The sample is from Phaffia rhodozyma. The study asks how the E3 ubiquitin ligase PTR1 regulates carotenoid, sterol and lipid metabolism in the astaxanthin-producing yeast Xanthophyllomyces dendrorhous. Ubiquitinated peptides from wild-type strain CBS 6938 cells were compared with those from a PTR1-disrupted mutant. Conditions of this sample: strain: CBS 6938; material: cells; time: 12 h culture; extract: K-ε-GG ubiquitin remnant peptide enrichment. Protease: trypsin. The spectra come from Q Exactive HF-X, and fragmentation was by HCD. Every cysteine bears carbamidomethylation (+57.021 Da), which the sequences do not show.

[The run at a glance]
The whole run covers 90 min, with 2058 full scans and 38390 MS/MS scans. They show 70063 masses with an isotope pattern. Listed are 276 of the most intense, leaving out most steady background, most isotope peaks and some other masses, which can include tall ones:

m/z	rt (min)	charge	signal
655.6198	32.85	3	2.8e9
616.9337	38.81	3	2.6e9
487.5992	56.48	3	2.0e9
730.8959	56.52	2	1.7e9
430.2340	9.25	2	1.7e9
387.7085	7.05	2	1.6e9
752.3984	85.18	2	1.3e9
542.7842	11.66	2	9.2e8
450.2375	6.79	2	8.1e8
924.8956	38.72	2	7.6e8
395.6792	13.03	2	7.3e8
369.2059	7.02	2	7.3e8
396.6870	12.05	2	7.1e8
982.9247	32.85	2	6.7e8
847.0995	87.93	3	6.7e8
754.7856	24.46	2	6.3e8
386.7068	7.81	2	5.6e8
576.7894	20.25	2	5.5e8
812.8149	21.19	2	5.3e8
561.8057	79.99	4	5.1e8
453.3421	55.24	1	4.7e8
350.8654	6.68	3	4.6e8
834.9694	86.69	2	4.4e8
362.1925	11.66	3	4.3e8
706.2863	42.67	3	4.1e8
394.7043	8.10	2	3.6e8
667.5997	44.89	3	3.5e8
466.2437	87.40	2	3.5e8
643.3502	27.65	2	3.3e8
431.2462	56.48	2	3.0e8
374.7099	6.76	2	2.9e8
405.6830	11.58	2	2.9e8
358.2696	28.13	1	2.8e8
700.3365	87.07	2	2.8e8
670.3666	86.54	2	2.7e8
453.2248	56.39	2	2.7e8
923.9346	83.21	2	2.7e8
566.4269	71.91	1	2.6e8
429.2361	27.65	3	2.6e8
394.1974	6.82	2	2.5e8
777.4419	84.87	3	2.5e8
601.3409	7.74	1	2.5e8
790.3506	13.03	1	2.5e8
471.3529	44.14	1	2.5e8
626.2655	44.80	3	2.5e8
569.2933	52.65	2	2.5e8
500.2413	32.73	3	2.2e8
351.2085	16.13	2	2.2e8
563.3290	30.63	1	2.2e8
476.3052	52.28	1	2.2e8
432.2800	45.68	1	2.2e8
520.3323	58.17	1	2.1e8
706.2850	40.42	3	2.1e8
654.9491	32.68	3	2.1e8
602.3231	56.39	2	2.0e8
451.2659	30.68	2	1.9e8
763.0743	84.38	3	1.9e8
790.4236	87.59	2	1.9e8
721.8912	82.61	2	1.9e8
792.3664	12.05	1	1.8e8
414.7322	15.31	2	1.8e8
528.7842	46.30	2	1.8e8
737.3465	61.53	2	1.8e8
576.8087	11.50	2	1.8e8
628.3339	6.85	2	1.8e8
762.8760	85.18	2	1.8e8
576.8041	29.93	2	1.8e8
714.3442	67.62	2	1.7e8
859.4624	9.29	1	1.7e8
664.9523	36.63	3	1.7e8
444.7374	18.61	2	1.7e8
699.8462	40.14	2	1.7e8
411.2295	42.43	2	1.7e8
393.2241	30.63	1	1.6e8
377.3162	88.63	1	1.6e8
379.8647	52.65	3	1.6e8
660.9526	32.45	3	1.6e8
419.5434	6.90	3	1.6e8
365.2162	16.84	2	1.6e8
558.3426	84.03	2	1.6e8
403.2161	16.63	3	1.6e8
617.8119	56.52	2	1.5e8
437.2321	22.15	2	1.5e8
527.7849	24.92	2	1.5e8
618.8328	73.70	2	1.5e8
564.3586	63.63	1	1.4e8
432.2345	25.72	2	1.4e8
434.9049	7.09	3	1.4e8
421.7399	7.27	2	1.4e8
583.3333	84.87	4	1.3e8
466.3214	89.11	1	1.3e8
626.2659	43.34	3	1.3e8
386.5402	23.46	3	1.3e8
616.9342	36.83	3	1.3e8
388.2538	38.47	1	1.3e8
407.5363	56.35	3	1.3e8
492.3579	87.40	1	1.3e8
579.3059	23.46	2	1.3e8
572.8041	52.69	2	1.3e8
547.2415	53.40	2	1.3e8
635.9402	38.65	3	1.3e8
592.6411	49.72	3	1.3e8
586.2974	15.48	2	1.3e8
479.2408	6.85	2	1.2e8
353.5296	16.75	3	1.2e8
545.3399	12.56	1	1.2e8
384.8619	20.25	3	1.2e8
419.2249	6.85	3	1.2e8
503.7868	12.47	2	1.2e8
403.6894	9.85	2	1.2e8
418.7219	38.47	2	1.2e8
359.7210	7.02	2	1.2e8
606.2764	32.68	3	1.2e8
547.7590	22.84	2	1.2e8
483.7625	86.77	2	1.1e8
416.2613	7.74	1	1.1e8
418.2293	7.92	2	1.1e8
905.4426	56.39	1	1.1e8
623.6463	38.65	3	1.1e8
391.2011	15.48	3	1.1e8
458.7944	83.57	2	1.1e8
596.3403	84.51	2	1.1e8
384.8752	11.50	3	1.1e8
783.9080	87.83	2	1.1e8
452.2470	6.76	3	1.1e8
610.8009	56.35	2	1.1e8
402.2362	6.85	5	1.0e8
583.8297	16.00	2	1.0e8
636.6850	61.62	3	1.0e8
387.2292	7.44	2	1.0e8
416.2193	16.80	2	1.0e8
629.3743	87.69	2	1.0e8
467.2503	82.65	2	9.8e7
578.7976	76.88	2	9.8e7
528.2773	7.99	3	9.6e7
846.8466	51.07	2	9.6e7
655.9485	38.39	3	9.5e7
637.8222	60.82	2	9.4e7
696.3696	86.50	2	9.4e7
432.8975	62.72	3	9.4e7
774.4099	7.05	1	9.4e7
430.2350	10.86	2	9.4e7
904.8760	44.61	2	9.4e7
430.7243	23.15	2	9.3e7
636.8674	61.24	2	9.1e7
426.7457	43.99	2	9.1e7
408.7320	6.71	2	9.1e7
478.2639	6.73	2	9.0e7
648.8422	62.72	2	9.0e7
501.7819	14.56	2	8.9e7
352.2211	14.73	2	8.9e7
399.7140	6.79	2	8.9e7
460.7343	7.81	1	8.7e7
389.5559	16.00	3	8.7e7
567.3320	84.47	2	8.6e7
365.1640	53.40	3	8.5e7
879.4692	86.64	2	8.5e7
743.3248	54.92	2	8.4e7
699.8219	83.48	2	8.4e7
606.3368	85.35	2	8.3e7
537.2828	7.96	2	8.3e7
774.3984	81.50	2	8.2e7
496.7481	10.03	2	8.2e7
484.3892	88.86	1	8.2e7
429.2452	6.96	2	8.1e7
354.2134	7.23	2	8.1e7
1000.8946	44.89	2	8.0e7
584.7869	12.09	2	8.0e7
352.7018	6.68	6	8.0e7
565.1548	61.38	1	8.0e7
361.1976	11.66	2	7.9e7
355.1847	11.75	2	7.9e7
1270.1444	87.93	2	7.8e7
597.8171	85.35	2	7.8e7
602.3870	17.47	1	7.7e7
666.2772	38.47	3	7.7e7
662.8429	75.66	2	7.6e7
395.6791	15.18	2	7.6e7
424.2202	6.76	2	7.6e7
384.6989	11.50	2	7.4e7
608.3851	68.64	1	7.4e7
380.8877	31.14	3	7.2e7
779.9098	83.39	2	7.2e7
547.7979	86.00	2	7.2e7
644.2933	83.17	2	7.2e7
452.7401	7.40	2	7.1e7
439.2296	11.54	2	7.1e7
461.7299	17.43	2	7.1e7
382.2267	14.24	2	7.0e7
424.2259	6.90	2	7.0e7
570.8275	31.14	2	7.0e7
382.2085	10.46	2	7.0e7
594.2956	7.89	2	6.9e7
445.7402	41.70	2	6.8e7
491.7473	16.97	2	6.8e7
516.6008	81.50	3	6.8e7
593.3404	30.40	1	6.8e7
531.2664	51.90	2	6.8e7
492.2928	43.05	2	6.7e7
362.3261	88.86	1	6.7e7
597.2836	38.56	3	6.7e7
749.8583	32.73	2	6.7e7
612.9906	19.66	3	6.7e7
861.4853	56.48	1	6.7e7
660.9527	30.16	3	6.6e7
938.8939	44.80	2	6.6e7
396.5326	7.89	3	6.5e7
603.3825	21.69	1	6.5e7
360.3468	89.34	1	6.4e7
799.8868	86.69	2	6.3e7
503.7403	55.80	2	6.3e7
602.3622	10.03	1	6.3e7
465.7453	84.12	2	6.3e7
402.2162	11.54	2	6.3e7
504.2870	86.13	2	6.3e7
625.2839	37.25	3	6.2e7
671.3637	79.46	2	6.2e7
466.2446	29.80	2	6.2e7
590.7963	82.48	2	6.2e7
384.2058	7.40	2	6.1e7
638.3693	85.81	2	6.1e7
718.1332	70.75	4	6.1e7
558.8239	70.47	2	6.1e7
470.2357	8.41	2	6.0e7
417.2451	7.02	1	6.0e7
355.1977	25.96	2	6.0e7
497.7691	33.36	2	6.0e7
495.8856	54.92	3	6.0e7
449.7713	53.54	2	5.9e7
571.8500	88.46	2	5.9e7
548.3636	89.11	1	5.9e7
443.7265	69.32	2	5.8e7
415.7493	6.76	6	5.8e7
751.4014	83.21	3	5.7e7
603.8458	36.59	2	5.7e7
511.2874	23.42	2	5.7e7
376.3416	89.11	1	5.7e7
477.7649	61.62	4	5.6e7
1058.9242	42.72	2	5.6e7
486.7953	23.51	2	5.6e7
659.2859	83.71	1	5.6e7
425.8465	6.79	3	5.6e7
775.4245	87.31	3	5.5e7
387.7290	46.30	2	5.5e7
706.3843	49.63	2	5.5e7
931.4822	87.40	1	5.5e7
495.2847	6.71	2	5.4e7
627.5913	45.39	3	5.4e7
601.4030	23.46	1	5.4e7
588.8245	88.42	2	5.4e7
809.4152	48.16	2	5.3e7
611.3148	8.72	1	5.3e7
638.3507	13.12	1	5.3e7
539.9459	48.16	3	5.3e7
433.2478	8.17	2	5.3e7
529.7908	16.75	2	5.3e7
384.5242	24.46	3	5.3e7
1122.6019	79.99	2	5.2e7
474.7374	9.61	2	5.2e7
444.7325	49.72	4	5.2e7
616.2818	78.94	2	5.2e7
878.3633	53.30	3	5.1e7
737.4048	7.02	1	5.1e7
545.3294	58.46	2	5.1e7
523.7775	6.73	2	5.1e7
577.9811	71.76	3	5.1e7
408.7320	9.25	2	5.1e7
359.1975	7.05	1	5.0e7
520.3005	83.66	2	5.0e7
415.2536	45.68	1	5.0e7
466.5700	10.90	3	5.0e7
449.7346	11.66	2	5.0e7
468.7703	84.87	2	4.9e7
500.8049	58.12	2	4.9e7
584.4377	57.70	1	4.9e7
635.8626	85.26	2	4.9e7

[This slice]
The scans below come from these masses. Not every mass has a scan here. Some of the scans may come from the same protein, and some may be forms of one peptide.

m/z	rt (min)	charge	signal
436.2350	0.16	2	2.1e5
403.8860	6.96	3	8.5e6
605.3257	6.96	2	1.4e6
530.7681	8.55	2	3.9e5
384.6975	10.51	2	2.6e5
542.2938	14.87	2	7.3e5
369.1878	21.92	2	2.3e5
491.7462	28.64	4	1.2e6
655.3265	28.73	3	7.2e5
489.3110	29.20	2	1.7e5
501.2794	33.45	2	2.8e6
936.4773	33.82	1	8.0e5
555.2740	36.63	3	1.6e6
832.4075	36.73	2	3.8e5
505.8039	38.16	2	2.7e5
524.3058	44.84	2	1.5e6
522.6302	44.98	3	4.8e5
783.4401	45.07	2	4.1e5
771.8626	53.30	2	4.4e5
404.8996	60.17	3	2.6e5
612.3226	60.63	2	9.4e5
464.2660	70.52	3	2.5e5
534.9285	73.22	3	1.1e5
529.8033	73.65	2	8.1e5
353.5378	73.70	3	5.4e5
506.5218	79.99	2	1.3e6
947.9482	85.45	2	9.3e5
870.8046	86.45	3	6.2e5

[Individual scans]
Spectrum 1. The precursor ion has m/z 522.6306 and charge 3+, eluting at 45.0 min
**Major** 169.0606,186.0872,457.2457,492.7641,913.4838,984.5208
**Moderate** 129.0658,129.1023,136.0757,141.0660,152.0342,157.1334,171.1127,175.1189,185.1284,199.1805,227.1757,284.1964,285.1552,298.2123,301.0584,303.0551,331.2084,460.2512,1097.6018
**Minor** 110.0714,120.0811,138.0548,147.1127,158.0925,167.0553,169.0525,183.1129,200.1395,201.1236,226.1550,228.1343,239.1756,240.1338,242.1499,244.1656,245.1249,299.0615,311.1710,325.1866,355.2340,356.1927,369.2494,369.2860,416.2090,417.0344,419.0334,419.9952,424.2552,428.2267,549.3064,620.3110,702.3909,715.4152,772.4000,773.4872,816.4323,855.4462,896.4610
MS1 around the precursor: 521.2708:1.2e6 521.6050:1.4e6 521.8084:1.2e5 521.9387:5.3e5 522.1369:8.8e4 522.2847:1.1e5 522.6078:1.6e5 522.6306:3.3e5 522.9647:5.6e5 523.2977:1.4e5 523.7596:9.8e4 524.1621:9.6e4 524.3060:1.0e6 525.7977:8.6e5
Annotated peaks: 175.1189 y1 | 331.2084 y3 | 460.2512 y4 | 702.3909 y5 | 816.4323 y6 | 913.4838 y7 | 457.2457 y7^2+ | 984.5208 y8 | 492.7641 y8^2+ | 1097.6018 y9 | 549.3064 y9^2+ | 186.0872 b2 | 285.1552 b3 | 356.1927 b4 | 896.4610 y7-NH3 | 169.0606 b2-NH3 | 158.0925 a2 | 157.1334 internal AL-CO | 171.1127 internal VA | 185.1284 internal AL | 199.1805 internal LI-CO | 200.1395 internal QV-CO | 227.1757 internal LI | 228.1343 internal QV | 284.1964 internal VAL | 298.2123 internal ALI | 369.2494 internal ALIA
Candidate peptides:
  GQVALIAPNK[GG]EGVR (99%)

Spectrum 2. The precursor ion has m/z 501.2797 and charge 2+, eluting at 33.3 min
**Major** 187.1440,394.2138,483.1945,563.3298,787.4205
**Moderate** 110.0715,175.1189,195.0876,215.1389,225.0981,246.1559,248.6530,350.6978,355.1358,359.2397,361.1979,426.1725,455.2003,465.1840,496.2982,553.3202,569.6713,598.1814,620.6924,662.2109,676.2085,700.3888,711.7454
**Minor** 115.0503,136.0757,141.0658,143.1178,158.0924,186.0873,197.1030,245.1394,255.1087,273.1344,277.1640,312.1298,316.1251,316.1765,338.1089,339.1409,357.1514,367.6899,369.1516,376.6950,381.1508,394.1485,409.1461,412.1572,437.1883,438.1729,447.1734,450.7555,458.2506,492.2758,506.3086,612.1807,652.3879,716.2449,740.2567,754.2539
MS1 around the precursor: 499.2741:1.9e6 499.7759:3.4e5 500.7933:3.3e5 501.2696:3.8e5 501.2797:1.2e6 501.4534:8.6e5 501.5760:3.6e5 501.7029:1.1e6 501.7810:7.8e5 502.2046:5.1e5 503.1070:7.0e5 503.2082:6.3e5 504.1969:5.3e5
Annotated peaks: 175.1189 y1 | 246.1559 y2 | 359.2397 y3 | 506.3086 y4 | 563.3298 y5 | 700.3888 y6 | 350.6978 y6^2+ | 787.4205 y7 | 394.2138 y7^2+ | 450.7555 y8^2+ | 215.1389 b2 | 158.0924 y1-NH3 | 187.1440 a2 | 492.2758 prec-H2O^2+ | 195.0876 internal HG | 197.1030 internal SH-CO | 225.0981 internal SH | 110.0715 imm H
Candidate peptides:
  TISHGFLAR (99%)

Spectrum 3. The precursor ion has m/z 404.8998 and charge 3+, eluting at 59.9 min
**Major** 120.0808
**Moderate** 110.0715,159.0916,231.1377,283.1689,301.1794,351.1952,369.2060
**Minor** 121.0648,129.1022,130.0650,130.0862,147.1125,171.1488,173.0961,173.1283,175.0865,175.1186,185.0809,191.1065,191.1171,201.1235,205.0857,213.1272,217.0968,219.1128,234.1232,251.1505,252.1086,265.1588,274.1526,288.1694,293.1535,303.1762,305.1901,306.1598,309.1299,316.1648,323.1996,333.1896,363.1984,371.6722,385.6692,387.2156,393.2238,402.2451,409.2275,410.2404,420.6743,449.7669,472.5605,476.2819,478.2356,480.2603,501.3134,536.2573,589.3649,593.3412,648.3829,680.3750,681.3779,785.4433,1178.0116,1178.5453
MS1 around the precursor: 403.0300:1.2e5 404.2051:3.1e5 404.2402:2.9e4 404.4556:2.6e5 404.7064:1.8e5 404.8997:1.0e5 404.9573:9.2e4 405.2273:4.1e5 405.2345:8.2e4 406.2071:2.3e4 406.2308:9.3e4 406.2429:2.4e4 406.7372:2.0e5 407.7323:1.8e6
Annotated peaks: 175.1186 y1 | 303.1762 y2 | 402.2451 y3 | 501.3134 y4 | 648.3829 y5 | 785.4433 y6 | 393.2238 y6^2+ | 449.7669 y7^2+ | 410.2404 b4-H2O | 274.1526 b5-H2O^2+ | 110.0715 imm H | 120.0808 imm F
Candidate peptides:
  QSVLHFVVQR (99%)

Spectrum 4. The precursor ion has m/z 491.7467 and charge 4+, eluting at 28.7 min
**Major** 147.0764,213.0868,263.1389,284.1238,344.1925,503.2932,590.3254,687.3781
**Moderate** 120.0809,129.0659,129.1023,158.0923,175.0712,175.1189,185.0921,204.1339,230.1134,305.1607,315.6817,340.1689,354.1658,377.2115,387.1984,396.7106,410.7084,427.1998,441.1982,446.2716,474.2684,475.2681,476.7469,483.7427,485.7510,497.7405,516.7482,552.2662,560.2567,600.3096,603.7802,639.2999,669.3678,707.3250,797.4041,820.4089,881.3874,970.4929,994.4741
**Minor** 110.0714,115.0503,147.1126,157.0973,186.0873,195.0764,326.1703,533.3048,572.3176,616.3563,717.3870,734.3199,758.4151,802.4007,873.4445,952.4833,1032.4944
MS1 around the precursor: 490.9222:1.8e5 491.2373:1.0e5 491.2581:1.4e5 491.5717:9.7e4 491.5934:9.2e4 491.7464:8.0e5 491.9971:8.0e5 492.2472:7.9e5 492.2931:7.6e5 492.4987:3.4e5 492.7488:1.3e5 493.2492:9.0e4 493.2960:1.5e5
Annotated peaks: 147.1126 y1 | 204.1339 y2 | 446.2716 y3 | 503.2932 y4 | 590.3254 y5 | 687.3781 y6 | 344.1925 y6^2+ | 758.4151 y7 | 873.4445 y8 | 970.4929 y9 | 485.7510 y9^2+ | 175.0712 b2 | 734.3199 b7 | 881.3874 b8 | 441.1982 b8^2+ | 994.4741 b9 | 497.7405 b9^2+ | 603.7802 b11^2+ | 639.2999 b12^2+ | 129.1023 y1-H2O | 572.3176 y5-H2O | 669.3678 y6-H2O | 952.4833 y9-H2O | 476.7469 y9-H2O^2+ | 147.0764 a2 | 157.0973 internal SP-CO | 185.0921 internal SP | 213.0868 internal PD | 284.1238 internal PDA | 326.1703 internal LPD | 387.1984 internal SGK[GG] | 560.2567 internal PTHSH | 707.3250 internal PTHSHF | 110.0714 imm H | 120.0809 imm F
Candidate peptides:
  SSPTHSHFLPDAPSGK[GG]GK (99%)

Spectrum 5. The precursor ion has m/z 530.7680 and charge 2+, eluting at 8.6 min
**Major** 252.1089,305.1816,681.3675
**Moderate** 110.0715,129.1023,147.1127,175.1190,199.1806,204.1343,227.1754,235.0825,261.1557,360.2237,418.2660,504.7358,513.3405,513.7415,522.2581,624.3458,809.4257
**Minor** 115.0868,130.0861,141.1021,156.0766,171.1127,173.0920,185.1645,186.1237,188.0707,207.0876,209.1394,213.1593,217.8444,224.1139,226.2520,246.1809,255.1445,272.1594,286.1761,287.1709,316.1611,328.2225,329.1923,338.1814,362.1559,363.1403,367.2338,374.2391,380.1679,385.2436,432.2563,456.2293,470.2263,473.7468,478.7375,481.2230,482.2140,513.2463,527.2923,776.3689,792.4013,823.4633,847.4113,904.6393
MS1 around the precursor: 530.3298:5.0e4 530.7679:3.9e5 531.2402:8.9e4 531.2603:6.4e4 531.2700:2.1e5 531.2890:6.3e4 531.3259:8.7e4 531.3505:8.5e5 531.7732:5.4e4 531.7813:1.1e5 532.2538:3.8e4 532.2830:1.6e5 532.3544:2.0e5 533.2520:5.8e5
Annotated peaks: 175.1190 y1 | 329.1923 y3 | 527.2923 y5 | 624.3458 y6 | 681.3675 y7 | 809.4257 y8 | 473.7468 y9^2+ | 252.1089 b2 | 380.1679 b3 | 255.1445 y2-NH3 | 792.4013 y8-NH3 | 235.0825 b2-NH3 | 362.1559 b3-H2O | 363.1403 b3-NH3 | 224.1139 a2 | 522.2581 prec-NH3^2+ | 110.0715 imm H
Candidate peptides:
  NHQGPPTGPR (99%)

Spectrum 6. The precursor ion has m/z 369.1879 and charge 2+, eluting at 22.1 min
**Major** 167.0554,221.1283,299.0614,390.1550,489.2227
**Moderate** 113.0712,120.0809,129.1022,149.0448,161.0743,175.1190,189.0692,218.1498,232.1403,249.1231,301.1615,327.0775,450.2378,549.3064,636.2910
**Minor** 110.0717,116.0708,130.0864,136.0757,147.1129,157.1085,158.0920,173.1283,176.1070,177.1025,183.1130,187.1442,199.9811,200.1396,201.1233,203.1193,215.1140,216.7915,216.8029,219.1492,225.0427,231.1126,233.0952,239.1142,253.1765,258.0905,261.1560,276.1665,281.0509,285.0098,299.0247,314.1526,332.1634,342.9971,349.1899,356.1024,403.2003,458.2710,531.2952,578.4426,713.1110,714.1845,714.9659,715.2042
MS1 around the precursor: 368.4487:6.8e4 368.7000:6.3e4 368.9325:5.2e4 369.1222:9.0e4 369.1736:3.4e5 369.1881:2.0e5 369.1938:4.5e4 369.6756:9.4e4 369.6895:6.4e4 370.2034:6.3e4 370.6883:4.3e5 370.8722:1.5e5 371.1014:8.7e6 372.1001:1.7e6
Annotated peaks: 147.1129 y1 | 218.1498 y2 | 349.1899 y3 | 450.2378 y4 | 549.3064 y5 | 189.0692 b2 | 129.1022 y1-H2O | 130.0864 y1-NH3 | 200.1396 y2-H2O | 201.1233 y2-NH3 | 332.1634 y3-NH3 | 531.2952 y5-H2O | 161.0743 a2
Candidate peptides:
  GMVTMAK (90%)

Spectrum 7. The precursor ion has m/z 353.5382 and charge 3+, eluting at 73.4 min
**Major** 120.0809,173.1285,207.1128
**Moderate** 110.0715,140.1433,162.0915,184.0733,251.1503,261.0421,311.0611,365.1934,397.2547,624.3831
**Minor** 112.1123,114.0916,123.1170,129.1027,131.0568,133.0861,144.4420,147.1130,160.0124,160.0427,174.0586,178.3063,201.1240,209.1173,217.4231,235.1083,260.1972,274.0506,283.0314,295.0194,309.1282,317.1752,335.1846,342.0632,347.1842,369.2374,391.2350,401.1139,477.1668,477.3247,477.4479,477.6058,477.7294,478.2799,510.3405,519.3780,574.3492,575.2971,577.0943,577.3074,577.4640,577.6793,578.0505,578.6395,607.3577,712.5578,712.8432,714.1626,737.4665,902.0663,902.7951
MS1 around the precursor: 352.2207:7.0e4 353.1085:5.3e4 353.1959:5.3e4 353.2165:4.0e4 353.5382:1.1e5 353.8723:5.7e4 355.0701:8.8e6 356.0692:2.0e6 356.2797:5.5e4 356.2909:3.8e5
Annotated peaks: 147.1130 y1 | 260.1972 y2 | 397.2547 y3 | 510.3405 y4 | 624.3831 y5 | 737.4665 y6 | 369.2374 y6^2+ | 235.1083 b2 | 129.1027 y1-H2O | 607.3577 y5-NH3 | 207.1128 a2 | 365.1934 internal NLH | 478.2799 internal LNLH | 110.0715 imm H | 120.0809 imm F
Candidate peptides:
  SFSLNLHLK (99%)

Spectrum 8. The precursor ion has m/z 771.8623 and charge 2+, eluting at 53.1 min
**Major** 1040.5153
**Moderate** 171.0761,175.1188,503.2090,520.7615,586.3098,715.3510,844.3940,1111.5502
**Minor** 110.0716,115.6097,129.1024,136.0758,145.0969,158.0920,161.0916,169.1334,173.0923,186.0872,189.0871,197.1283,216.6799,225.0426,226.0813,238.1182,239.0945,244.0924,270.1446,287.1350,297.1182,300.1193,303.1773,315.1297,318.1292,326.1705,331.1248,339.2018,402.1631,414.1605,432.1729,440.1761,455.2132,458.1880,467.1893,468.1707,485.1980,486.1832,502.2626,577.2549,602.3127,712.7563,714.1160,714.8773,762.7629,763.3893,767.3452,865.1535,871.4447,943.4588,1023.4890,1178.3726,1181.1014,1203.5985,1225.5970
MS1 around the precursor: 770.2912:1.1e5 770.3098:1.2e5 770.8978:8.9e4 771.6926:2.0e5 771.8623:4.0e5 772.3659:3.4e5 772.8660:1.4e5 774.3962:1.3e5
Annotated peaks: 175.1188 y1 | 303.1773 y2 | 586.3098 y4 | 715.3510 y5 | 844.3940 y6 | 943.4588 y7 | 1040.5153 y8 | 520.7615 y8^2+ | 1111.5502 y9 | 1225.5970 y10 | 189.0871 b2 | 318.1292 b3 | 432.1729 b4 | 503.2090 b5 | 158.0920 y1-NH3 | 1023.4890 y8-NH3 | 171.0761 b2-H2O | 300.1193 b3-H2O | 414.1605 b4-H2O | 485.1980 b5-H2O | 486.1832 b5-NH3 | 161.0916 a2 | 169.1334 internal PV-CO | 186.0872 internal NA | 197.1283 internal PV | 226.0813 internal EN-H2O | 244.0924 internal EN | 297.1182 internal ENA-H2O | 315.1297 internal ENA | 326.1705 internal PVE | 331.1248 internal SEN | 402.1631 internal SENA | 455.2132 internal PVEE
Candidate peptides:
  TSENAPVEEPWQR (99%)

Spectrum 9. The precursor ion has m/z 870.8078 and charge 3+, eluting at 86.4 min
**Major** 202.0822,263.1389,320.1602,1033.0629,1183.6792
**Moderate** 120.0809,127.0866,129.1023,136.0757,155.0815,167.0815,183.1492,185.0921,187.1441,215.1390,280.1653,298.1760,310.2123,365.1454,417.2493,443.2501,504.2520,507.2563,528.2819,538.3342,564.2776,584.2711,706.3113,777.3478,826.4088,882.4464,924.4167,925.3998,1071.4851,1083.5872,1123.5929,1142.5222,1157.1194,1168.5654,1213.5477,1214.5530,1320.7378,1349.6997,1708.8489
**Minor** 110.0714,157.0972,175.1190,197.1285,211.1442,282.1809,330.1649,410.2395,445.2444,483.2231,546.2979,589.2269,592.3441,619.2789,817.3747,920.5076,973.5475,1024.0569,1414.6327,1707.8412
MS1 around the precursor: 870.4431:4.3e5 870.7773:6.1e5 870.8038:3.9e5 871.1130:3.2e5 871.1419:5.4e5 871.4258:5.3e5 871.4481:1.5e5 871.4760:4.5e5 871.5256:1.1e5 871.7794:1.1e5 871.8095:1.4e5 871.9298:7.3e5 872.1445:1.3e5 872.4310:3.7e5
Annotated peaks: 175.1190 y1 | 973.5475 y8 | 1183.6792 y10 | 592.3441 y10^2+ | 1320.7378 y11 | 920.5076 y16^2+ | 1033.0629 y18^2+ | 1083.5872 y19^2+ | 1157.1194 y20^2+ | 185.0921 b2 | 298.1760 b3 | 445.2444 b4 | 546.2979 b5 | 1024.0569 y18-H2O^2+ | 167.0815 b2-H2O | 280.1653 b3-H2O | 528.2819 b5-H2O | 157.0972 a2 | 417.2493 a4 | 110.0714 imm H | 120.0809 imm F
Candidate peptides:
  PSLFTPQTFGTIHPLSQTQLQIR (90%)

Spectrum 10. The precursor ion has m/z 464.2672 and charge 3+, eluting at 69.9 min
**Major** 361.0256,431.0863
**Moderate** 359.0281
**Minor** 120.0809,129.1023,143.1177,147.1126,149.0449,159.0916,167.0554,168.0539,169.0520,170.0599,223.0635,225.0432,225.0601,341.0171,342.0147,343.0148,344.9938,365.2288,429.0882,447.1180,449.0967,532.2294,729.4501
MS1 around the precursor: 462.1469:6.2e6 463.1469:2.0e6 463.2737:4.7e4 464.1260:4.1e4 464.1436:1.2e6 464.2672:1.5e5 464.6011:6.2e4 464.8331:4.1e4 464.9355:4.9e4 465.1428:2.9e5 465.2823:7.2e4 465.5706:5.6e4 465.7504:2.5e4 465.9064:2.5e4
Annotated peaks: 147.1126 y1 | 729.4501 y7 | 365.2288 y7^2+ | 129.1023 y1-H2O | 532.2294 b4-NH3 | 159.0916 imm W
Candidate peptides:
  WPQHLPTAVTIK (60%)

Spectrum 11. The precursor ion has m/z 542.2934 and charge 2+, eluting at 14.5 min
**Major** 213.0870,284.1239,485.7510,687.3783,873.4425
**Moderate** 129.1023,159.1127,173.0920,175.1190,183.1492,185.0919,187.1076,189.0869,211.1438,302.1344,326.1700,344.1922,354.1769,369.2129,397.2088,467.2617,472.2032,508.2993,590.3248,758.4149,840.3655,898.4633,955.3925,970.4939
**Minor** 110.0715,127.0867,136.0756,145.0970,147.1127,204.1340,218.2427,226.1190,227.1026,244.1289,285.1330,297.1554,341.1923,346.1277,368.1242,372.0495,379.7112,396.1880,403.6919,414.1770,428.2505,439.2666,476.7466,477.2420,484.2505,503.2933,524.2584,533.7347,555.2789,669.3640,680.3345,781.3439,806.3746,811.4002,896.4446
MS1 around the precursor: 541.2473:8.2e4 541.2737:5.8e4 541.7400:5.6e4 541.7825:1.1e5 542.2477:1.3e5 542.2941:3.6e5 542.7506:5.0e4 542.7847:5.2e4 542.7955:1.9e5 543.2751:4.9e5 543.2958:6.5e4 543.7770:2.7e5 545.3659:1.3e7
Against scan 4, the neutral mass is about 880.39 Da lighter. Recurring here: that scan's y4, y5, y6, y6^2+, y7, y8, y9 and y9^2+.
Annotated peaks: 147.1127 y1 | 204.1340 y2 | 503.2933 y4 | 590.3248 y5 | 687.3783 y6 | 344.1922 y6^2+ | 758.4149 y7 | 379.7112 y7^2+ | 873.4425 y8 | 970.4939 y9 | 485.7510 y9^2+ | 211.1438 b2 | 326.1700 b3 | 397.2088 b4 | 129.1023 y1-H2O | 187.1076 y2-NH3 | 669.3640 y6-H2O | 476.7466 y9-H2O^2+ | 477.2420 y9-NH3^2+ | 183.1492 a2 | 369.2129 a4 | 185.0919 internal PS | 213.0870 internal PD | 284.1239 internal PDA | 484.2505 internal PSGK[GG]
Candidate peptides:
  LPDAPSGK[GG]GK (99%)

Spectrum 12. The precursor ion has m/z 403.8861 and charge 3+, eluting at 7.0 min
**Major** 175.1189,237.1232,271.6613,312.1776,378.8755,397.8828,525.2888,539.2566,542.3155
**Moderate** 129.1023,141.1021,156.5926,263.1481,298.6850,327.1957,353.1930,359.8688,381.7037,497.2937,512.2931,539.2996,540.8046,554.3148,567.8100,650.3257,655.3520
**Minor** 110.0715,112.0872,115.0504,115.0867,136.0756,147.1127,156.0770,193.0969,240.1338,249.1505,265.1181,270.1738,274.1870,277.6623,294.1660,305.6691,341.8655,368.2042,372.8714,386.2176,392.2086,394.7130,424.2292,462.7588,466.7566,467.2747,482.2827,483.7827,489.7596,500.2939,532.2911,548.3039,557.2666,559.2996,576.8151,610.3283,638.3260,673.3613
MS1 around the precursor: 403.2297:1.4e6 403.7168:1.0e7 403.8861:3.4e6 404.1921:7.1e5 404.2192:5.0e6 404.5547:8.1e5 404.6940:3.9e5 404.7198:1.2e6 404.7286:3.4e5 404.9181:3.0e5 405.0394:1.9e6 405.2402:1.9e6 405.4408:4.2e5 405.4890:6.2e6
Annotated peaks: 175.1189 y1 | 312.1776 y2 | 156.5926 y2^2+ | 554.3148 y3 | 277.6623 y3^2+ | 327.1957 y4^2+ | 462.7588 y6^2+ | 512.2931 y7^2+ | 341.8655 y7^3+ | 540.8046 y8^2+ | 557.2666 b5 | 294.1660 y2-H2O | 532.2911 y8-NH3^2+ | 424.2292 b4-H2O | 539.2566 b5-H2O | 638.3260 b6-H2O | 397.8828 prec-H2O^3+ | 110.0715 imm H | 112.0872 imm R-NH3
Candidate peptides:
  EGVRDVK[GG]HR (99%)

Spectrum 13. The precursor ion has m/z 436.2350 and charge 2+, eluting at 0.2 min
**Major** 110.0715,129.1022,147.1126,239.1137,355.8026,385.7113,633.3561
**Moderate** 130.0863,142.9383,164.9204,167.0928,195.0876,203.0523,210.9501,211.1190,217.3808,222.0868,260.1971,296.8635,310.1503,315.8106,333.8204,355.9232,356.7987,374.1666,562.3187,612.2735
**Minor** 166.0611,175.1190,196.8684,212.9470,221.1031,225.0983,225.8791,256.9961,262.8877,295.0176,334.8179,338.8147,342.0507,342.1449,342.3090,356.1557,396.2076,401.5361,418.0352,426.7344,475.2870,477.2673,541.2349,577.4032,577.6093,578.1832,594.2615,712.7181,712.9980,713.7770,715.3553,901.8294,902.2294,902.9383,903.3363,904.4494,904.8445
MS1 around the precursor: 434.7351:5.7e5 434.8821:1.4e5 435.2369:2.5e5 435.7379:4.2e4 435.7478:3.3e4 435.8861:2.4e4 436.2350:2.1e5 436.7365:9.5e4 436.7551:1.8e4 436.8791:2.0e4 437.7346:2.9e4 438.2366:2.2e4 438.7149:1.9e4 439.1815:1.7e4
Annotated peaks: 147.1126 y1 | 260.1971 y2 | 475.2870 y5 | 562.3187 y6 | 633.3561 y7 | 385.7113 y8^2+ | 239.1137 b2 | 310.1503 b3 | 541.2349 b6 | 612.2735 b7 | 129.1022 y1-H2O | 130.0863 y1-NH3 | 221.1031 b2-H2O | 594.2615 b7-H2O | 211.1190 a2 | 110.0715 imm H
Candidate peptides:
  THASSGALK (99%)

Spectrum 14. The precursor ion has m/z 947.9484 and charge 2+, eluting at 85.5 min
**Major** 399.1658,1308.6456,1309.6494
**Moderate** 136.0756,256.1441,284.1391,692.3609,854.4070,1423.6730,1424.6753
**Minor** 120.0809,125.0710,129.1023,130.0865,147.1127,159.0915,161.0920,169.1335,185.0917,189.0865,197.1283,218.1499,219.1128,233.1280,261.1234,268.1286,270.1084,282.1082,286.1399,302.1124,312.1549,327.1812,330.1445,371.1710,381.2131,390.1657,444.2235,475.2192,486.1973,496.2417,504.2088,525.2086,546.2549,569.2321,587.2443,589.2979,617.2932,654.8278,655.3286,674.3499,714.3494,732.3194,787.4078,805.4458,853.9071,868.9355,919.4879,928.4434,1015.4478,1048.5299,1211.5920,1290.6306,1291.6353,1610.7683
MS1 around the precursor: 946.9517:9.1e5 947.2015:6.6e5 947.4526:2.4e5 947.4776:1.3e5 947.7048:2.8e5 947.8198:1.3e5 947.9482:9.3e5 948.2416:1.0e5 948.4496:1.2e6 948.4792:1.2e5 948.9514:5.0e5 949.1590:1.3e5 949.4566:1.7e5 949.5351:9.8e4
Annotated peaks: 147.1127 y1 | 218.1499 y2 | 381.2131 y3 | 496.2417 y4 | 692.3609 y6 | 805.4458 y7 | 919.4879 y8 | 1048.5299 y9 | 1211.5920 y10 | 1308.6456 y11 | 654.8278 y11^2+ | 1423.6730 y12 | 853.9071 y14^2+ | 189.0865 b2 | 286.1399 b3 | 587.2443 b5 | 129.1023 y1-H2O | 130.0865 y1-NH3 | 674.3499 y6-H2O | 1290.6306 y11-H2O | 268.1286 b3-H2O | 569.2321 b5-H2O | 161.0920 a2 | 312.1549 internal PVD | 371.1710 internal SPW | 390.1657 internal PYE | 399.1658 internal PWD | 475.2192 internal PVDY | 486.1973 internal SPWD | 504.2088 internal PYEN | 546.2549 internal PVDYA | 617.2932 internal PYENL | 714.3494 internal PYENLP | 136.0756 imm Y | 159.0915 imm W | 655.3286 y11^2+ M+1 | 1291.6353 y11-H2O M+1 | 1309.6494 y11 M+1 | 1424.6753 y12 M+1
Candidate peptides:
  TSPWDPYENLPVDYAK (99%)

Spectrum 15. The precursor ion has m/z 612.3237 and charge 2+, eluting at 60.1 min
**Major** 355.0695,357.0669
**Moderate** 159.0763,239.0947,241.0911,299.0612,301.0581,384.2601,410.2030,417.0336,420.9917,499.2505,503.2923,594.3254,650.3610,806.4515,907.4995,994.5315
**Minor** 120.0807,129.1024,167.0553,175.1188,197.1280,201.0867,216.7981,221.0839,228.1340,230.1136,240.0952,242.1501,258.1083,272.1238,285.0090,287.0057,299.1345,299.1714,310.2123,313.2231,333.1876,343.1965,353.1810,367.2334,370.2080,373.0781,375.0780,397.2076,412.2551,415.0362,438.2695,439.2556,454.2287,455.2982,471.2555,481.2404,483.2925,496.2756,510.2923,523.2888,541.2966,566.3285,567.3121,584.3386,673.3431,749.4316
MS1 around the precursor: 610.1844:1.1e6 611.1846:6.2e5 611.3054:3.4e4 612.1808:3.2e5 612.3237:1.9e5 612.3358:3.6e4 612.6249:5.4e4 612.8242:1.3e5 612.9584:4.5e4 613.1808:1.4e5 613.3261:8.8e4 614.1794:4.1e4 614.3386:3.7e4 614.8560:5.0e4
Annotated peaks: 175.1188 y1 | 333.1876 y3 | 503.2923 y5 | 650.3610 y6 | 749.4316 y7 | 806.4515 y8 | 907.4995 y9 | 994.5315 y10 | 159.0763 b2 | 230.1136 b3 | 299.1345 b4-H2O | 120.0807 imm F
Candidate peptides:
  TGASTGVFGLSAR (99%)

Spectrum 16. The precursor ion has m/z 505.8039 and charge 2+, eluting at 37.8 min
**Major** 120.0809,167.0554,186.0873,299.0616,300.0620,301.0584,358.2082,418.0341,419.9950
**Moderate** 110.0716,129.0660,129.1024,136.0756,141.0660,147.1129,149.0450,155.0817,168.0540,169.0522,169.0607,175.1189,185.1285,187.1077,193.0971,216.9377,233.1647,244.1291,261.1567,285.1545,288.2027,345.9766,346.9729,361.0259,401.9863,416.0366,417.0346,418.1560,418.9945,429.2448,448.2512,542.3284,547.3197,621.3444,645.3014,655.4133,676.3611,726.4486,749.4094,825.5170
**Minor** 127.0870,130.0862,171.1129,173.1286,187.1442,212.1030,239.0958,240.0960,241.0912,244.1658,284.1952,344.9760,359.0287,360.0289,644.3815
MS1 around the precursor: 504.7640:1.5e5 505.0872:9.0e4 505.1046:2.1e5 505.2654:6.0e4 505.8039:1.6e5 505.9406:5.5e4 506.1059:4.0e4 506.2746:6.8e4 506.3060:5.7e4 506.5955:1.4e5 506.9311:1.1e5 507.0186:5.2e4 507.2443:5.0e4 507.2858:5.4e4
Against scan 1, the neutral mass is about 555.28 Da lighter. Shared peaks include scan 1's b2 and b3. Shifted by that mass: scan 1's y5 to 147.1129 (y1 here), y6 to 261.1567 (y2 here), y7 to 358.2082 (y3 here), y8 to 429.2448 (y4 here), y9 to 542.3284 (y5 here).
Annotated peaks: 147.1129 y1 | 261.1567 y2 | 358.2082 y3 | 429.2448 y4 | 542.3284 y5 | 655.4133 y6 | 726.4486 y7 | 825.5170 y8 | 186.0873 b2 | 285.1545 b3 | 129.1024 y1-H2O | 130.0862 y1-NH3 | 244.1291 y2-NH3 | 169.0607 b2-NH3 | 284.1952 internal VAL
Candidate peptides:
  GQVALIAPNK (99%)

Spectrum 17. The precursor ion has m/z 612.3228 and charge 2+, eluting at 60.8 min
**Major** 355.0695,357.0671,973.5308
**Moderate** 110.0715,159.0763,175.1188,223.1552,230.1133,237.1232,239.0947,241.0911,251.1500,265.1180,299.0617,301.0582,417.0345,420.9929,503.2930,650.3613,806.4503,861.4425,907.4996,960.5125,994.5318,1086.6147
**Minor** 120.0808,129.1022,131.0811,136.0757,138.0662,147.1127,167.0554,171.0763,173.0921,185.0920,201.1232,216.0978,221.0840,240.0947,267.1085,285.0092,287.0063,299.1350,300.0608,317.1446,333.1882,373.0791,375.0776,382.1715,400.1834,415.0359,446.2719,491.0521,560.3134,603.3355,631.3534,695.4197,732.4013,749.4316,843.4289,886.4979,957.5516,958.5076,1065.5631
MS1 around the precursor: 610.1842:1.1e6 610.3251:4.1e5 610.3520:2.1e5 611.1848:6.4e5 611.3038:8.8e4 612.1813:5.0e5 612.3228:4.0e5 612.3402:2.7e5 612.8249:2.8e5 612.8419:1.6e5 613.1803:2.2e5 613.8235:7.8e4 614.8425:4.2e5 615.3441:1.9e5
Same precursor as scan 15. Recurring here: scan 15's y1, y3, y5, y6, y7, y8, y9 and y10.
Annotated peaks: 175.1188 y1 | 333.1882 y3 | 446.2719 y4 | 503.2930 y5 | 650.3613 y6 | 749.4316 y7 | 806.4503 y8 | 907.4996 y9 | 994.5318 y10 | 1065.5631 y11 | 159.0763 b2 | 230.1133 b3 | 317.1446 b4 | 732.4013 y7-NH3 | 299.1350 b4-H2O | 400.1834 b5-H2O | 131.0811 a2 | 216.0978 internal GAS | 120.0808 imm F
Candidate peptides:
  TGASTGVFGLSAR (99%)

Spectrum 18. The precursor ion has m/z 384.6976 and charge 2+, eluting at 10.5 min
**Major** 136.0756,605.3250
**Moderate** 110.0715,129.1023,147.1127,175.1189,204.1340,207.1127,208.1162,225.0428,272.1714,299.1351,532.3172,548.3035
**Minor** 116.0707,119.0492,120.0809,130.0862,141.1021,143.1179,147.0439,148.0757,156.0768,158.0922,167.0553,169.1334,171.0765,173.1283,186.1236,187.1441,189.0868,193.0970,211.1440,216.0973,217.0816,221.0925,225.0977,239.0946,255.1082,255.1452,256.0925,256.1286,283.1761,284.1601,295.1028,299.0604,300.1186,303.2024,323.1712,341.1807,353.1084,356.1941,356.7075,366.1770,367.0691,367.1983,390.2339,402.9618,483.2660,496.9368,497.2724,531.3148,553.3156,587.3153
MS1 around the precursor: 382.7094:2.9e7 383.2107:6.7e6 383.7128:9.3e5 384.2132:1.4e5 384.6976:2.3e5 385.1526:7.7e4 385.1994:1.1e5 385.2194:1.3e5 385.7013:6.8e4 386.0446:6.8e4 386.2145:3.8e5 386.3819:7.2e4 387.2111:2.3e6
Annotated peaks: 147.1127 y1 | 204.1340 y2 | 303.2024 y3 | 390.2339 y4 | 548.3035 y6 | 605.3250 y7 | 221.0925 b2 | 129.1023 y1-H2O | 130.0862 y1-NH3 | 186.1236 y2-H2O | 587.3153 y7-H2O | 193.0970 a2 | 216.0973 internal GGT | 136.0756 imm Y
Candidate peptides:
  YGGTSVGK (99%)

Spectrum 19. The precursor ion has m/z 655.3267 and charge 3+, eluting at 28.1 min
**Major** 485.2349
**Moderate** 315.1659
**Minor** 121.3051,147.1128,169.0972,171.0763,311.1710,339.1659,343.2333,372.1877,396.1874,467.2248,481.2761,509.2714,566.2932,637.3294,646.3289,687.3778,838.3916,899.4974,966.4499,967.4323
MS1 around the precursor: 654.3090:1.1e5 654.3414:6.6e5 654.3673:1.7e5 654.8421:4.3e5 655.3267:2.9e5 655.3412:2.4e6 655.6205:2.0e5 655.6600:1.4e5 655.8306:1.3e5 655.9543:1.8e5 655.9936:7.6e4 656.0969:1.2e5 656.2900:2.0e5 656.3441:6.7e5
Annotated peaks: 147.1128 y1 | 687.3778 y6
Candidate peptides:
  SSPTHSHFLPDAPSGK[GG]GK (50%)
  SSPTHSHFLPDAPSGKGK[GG] (10%)
Positional isomers that this scan does not fully resolve.

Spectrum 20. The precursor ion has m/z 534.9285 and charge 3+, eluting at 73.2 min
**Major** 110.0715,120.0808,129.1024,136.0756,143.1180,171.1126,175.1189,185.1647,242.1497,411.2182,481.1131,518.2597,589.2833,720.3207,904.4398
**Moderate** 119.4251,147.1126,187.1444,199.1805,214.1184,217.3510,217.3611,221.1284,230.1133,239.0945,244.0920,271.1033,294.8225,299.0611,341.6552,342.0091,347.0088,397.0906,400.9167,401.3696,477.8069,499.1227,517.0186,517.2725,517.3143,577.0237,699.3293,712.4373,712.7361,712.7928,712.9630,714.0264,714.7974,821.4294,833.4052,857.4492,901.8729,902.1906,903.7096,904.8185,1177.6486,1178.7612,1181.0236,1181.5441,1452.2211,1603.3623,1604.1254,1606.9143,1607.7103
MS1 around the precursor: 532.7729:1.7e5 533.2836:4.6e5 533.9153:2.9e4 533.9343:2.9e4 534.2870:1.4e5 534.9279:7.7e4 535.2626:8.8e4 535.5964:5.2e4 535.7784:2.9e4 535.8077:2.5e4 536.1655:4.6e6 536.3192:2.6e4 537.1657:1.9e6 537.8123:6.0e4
Annotated peaks: 175.1189 y1 | 589.2833 y4 | 720.3207 y5 | 833.4052 y6 | 904.4398 y7 | 214.1184 b2 | 699.3293 b7 | 244.0920 internal GDA | 110.0715 imm H | 136.0756 imm Y
Candidate peptides:
  VNEGDAIALMYNHR (90%)

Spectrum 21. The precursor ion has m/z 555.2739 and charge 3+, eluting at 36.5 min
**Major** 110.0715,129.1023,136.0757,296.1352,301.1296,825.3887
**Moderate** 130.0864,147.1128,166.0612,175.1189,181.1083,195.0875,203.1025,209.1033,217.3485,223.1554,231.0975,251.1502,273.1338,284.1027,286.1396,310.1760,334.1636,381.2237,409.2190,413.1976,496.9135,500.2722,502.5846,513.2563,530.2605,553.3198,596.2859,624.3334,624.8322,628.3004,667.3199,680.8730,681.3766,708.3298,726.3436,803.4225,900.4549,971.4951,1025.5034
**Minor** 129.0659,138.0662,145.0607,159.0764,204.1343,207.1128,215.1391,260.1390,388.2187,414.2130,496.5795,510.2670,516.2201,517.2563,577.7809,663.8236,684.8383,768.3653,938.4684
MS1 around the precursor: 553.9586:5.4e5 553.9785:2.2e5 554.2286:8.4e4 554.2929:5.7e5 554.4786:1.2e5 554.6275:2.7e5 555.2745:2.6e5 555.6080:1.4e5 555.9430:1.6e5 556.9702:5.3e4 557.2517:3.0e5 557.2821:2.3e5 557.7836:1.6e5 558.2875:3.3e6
Annotated peaks: 147.1128 y1 | 310.1760 y2 | 530.2605 y4 | 667.3199 y5 | 334.1636 y5^2+ | 768.3653 y6 | 825.3887 y7 | 413.1976 y7^2+ | 938.4684 y8 | 1025.5034 y9 | 513.2563 y9^2+ | 577.7809 y10^2+ | 628.3004 y11^2+ | 684.8383 y12^2+ | 502.5846 y13^3+ | 159.0764 b2 | 296.1352 b3 | 409.2190 b4 | 510.2670 b5 | 726.3436 b7 | 596.2859 b12^2+ | 129.1023 y1-H2O | 130.0864 y1-NH3 | 708.3298 b7-H2O | 381.2237 a4 | 195.0875 internal GH | 203.1025 internal TE-CO | 215.1391 internal IT | 223.1554 internal HI-CO | 231.0975 internal TE | 251.1502 internal HI | 110.0715 imm H | 136.0757 imm Y
Candidate peptides:
  TGHITESLGTHGYYK (99%)

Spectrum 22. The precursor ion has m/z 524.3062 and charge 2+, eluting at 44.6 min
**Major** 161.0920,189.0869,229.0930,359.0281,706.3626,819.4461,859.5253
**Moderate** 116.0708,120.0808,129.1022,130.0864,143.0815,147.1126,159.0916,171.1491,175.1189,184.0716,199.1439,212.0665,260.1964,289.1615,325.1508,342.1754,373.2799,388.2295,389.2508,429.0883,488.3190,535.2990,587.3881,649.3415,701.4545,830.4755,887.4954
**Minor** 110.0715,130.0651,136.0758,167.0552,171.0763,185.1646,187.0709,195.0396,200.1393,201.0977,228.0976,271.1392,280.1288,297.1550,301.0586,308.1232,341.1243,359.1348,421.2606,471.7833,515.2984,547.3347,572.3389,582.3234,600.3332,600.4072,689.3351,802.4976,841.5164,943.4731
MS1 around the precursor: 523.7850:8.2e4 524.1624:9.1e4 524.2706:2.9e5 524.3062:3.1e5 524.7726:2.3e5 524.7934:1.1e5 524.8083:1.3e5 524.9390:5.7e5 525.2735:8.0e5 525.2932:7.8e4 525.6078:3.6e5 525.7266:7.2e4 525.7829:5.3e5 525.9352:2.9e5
Annotated peaks: 147.1126 y1 | 260.1964 y2 | 373.2799 y3 | 600.4072 y5 | 701.4545 y6 | 802.4976 y7 | 859.5253 y8 | 189.0869 b2 | 129.1022 y1-H2O | 130.0864 y1-NH3 | 841.5164 y8-H2O | 421.2606 y8-H2O^2+ | 471.7833 y9-H2O^2+ | 171.0763 b2-H2O | 228.0976 b3-H2O | 161.0920 a2 | 515.2984 prec-H2O^2+
Candidate peptides:
  STGTTNLLIK (99%)
Probable co-eluting peptide: NNLGNFVNR (2+), giving 175.1189 y1 | 229.0930 b2 | 289.1615 y2 | 342.1754 b3 | 388.2295 y3 | 535.2990 y4 | 649.3415 y5 | 706.3626 y6 | 819.4461 y7

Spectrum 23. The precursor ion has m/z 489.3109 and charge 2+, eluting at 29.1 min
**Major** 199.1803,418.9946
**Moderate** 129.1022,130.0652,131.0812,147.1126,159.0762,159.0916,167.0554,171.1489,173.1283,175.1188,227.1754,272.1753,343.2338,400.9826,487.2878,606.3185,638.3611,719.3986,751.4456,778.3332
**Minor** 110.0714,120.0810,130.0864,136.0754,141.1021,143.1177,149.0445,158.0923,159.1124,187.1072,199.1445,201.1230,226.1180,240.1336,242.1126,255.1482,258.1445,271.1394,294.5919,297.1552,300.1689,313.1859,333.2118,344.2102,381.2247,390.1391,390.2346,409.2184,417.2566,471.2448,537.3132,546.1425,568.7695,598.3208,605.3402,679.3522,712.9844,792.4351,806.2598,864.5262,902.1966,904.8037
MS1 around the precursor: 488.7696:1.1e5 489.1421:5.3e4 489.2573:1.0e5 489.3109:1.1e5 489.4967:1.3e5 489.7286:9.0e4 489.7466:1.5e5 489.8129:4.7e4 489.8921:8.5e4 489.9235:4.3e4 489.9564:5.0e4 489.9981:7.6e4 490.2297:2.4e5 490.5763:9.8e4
Annotated peaks: 147.1126 y1 | 343.2338 y3 | 537.3132 y5 | 638.3611 y6 | 751.4456 y7 | 864.5262 y8 | 227.1754 b2 | 129.1022 y1-H2O | 130.0864 y1-NH3 | 199.1803 a2 | 409.2184 internal LTGH | 110.0714 imm H
Candidate peptides:
  IILTGHPVK (99%)

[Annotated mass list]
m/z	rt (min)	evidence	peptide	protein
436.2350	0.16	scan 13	THASSGALK	tRNA (guanine(26)-N(2))-dimethyltransferase (A0A0F7SSZ5)
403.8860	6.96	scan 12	EGVRDVK[GG]HR	Arrestin-like N-terminal domain-containing protein (A0A0F7SUH4)
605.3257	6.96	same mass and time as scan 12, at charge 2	EGVRDVK[GG]HR	Arrestin-like N-terminal domain-containing protein (A0A0F7SUH4)
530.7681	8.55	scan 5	NHQGPPTGPR	tRNA (guanine(26)-N(2))-dimethyltransferase (A0A0F7SSZ5)
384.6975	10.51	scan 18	YGGTSVGK	aspartate kinase (A0A0F7SRJ3)
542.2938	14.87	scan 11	LPDAPSGK[GG]GK	Arrestin-like N-terminal domain-containing protein (A0A0F7SUH4)
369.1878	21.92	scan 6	GMVTMAK	tRNA (guanine(26)-N(2))-dimethyltransferase (A0A0F7SSZ5)
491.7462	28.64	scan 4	SSPTHSHFLPDAPSGK[GG]GK	Arrestin-like N-terminal domain-containing protein (A0A0F7SUH4)
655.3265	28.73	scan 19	SSPTHSHFLPDAPSGK[GG]GK (only a guess)	Arrestin-like N-terminal domain-containing protein (A0A0F7SUH4), if the peptide is right
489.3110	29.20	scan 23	IILTGHPVK	Uncharacterized conserved protein (A0A0F7SEW1)
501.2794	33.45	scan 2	TISHGFLAR	aspartate kinase (A0A0F7SRJ3)
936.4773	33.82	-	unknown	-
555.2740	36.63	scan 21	TGHITESLGTHGYYK	Uncharacterized conserved protein (A0A0F7SEW1)
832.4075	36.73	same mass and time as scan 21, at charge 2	TGHITESLGTHGYYK	Uncharacterized conserved protein (A0A0F7SEW1)
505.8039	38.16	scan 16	GQVALIAPNK	Arrestin-like N-terminal domain-containing protein (A0A0F7SUH4)
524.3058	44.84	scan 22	STGTTNLLIK	aspartate kinase (A0A0F7SRJ3)
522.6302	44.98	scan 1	GQVALIAPNK[GG]EGVR	Arrestin-like N-terminal domain-containing protein (A0A0F7SUH4)
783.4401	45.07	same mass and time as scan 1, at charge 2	GQVALIAPNK[GG]EGVR	Arrestin-like N-terminal domain-containing protein (A0A0F7SUH4)
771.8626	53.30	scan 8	TSENAPVEEPWQR	Arrestin-like N-terminal domain-containing protein (A0A0F7SUH4)
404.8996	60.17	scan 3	QSVLHFVVQR	Uncharacterized conserved protein (A0A0F7SEW1)
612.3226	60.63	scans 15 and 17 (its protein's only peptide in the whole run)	TGASTGVFGLSAR	Zf-u1 domain-containing protein (A0A0F7SXS8) (rests on one peptide)
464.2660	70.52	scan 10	WPQHLPTAVTIK (uncertain)	aspartate kinase (A0A0F7SRJ3), if the peptide is right
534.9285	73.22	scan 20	VNEGDAIALMYNHR	tRNA (guanine(26)-N(2))-dimethyltransferase (A0A0F7SSZ5)
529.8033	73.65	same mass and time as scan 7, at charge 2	SFSLNLHLK	Arrestin-like N-terminal domain-containing protein (A0A0F7SUH4)
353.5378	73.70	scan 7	SFSLNLHLK	Arrestin-like N-terminal domain-containing protein (A0A0F7SUH4)
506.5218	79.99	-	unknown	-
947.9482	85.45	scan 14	TSPWDPYENLPVDYAK	Uncharacterized conserved protein (A0A0F7SEW1)
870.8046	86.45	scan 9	PSLFTPQTFGTIHPLSQTQLQIR	Arrestin-like N-terminal domain-containing protein (A0A0F7SUH4)

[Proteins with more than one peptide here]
- Scans 1, 4, 7, 8, 9, 11, 12 and 16: 8 peptides of Arrestin-like N-terminal domain-containing protein (A0A0F7SUH4, Phaffia rhodozyma). These scans cover residues 2-24, 41-59, 76-88, 127-144 and 388-396 of its 486 residues. Scan 19 may belong here too.
- Scans 2, 18 and 22: 3 peptides of aspartate kinase (A0A0F7SRJ3, Phaffia rhodozyma). These scans cover residues 31-38, 70-79 and 484-492 of its 1307 residues. Scan 10 may belong here too.
- Scans 3, 14, 21 and 23: 4 peptides of Uncharacterized conserved protein (A0A0F7SEW1, Phaffia rhodozyma). These scans cover residues 529-544, 606-615, 719-727 and 760-774 of its 823 residues.
- Scans 5, 6, 13 and 20: 4 peptides of tRNA (guanine(26)-N(2))-dimethyltransferase (A0A0F7SSZ5, Phaffia rhodozyma). These scans cover residues 208-221, 376-385, 432-438 and 480-488 of its 659 residues.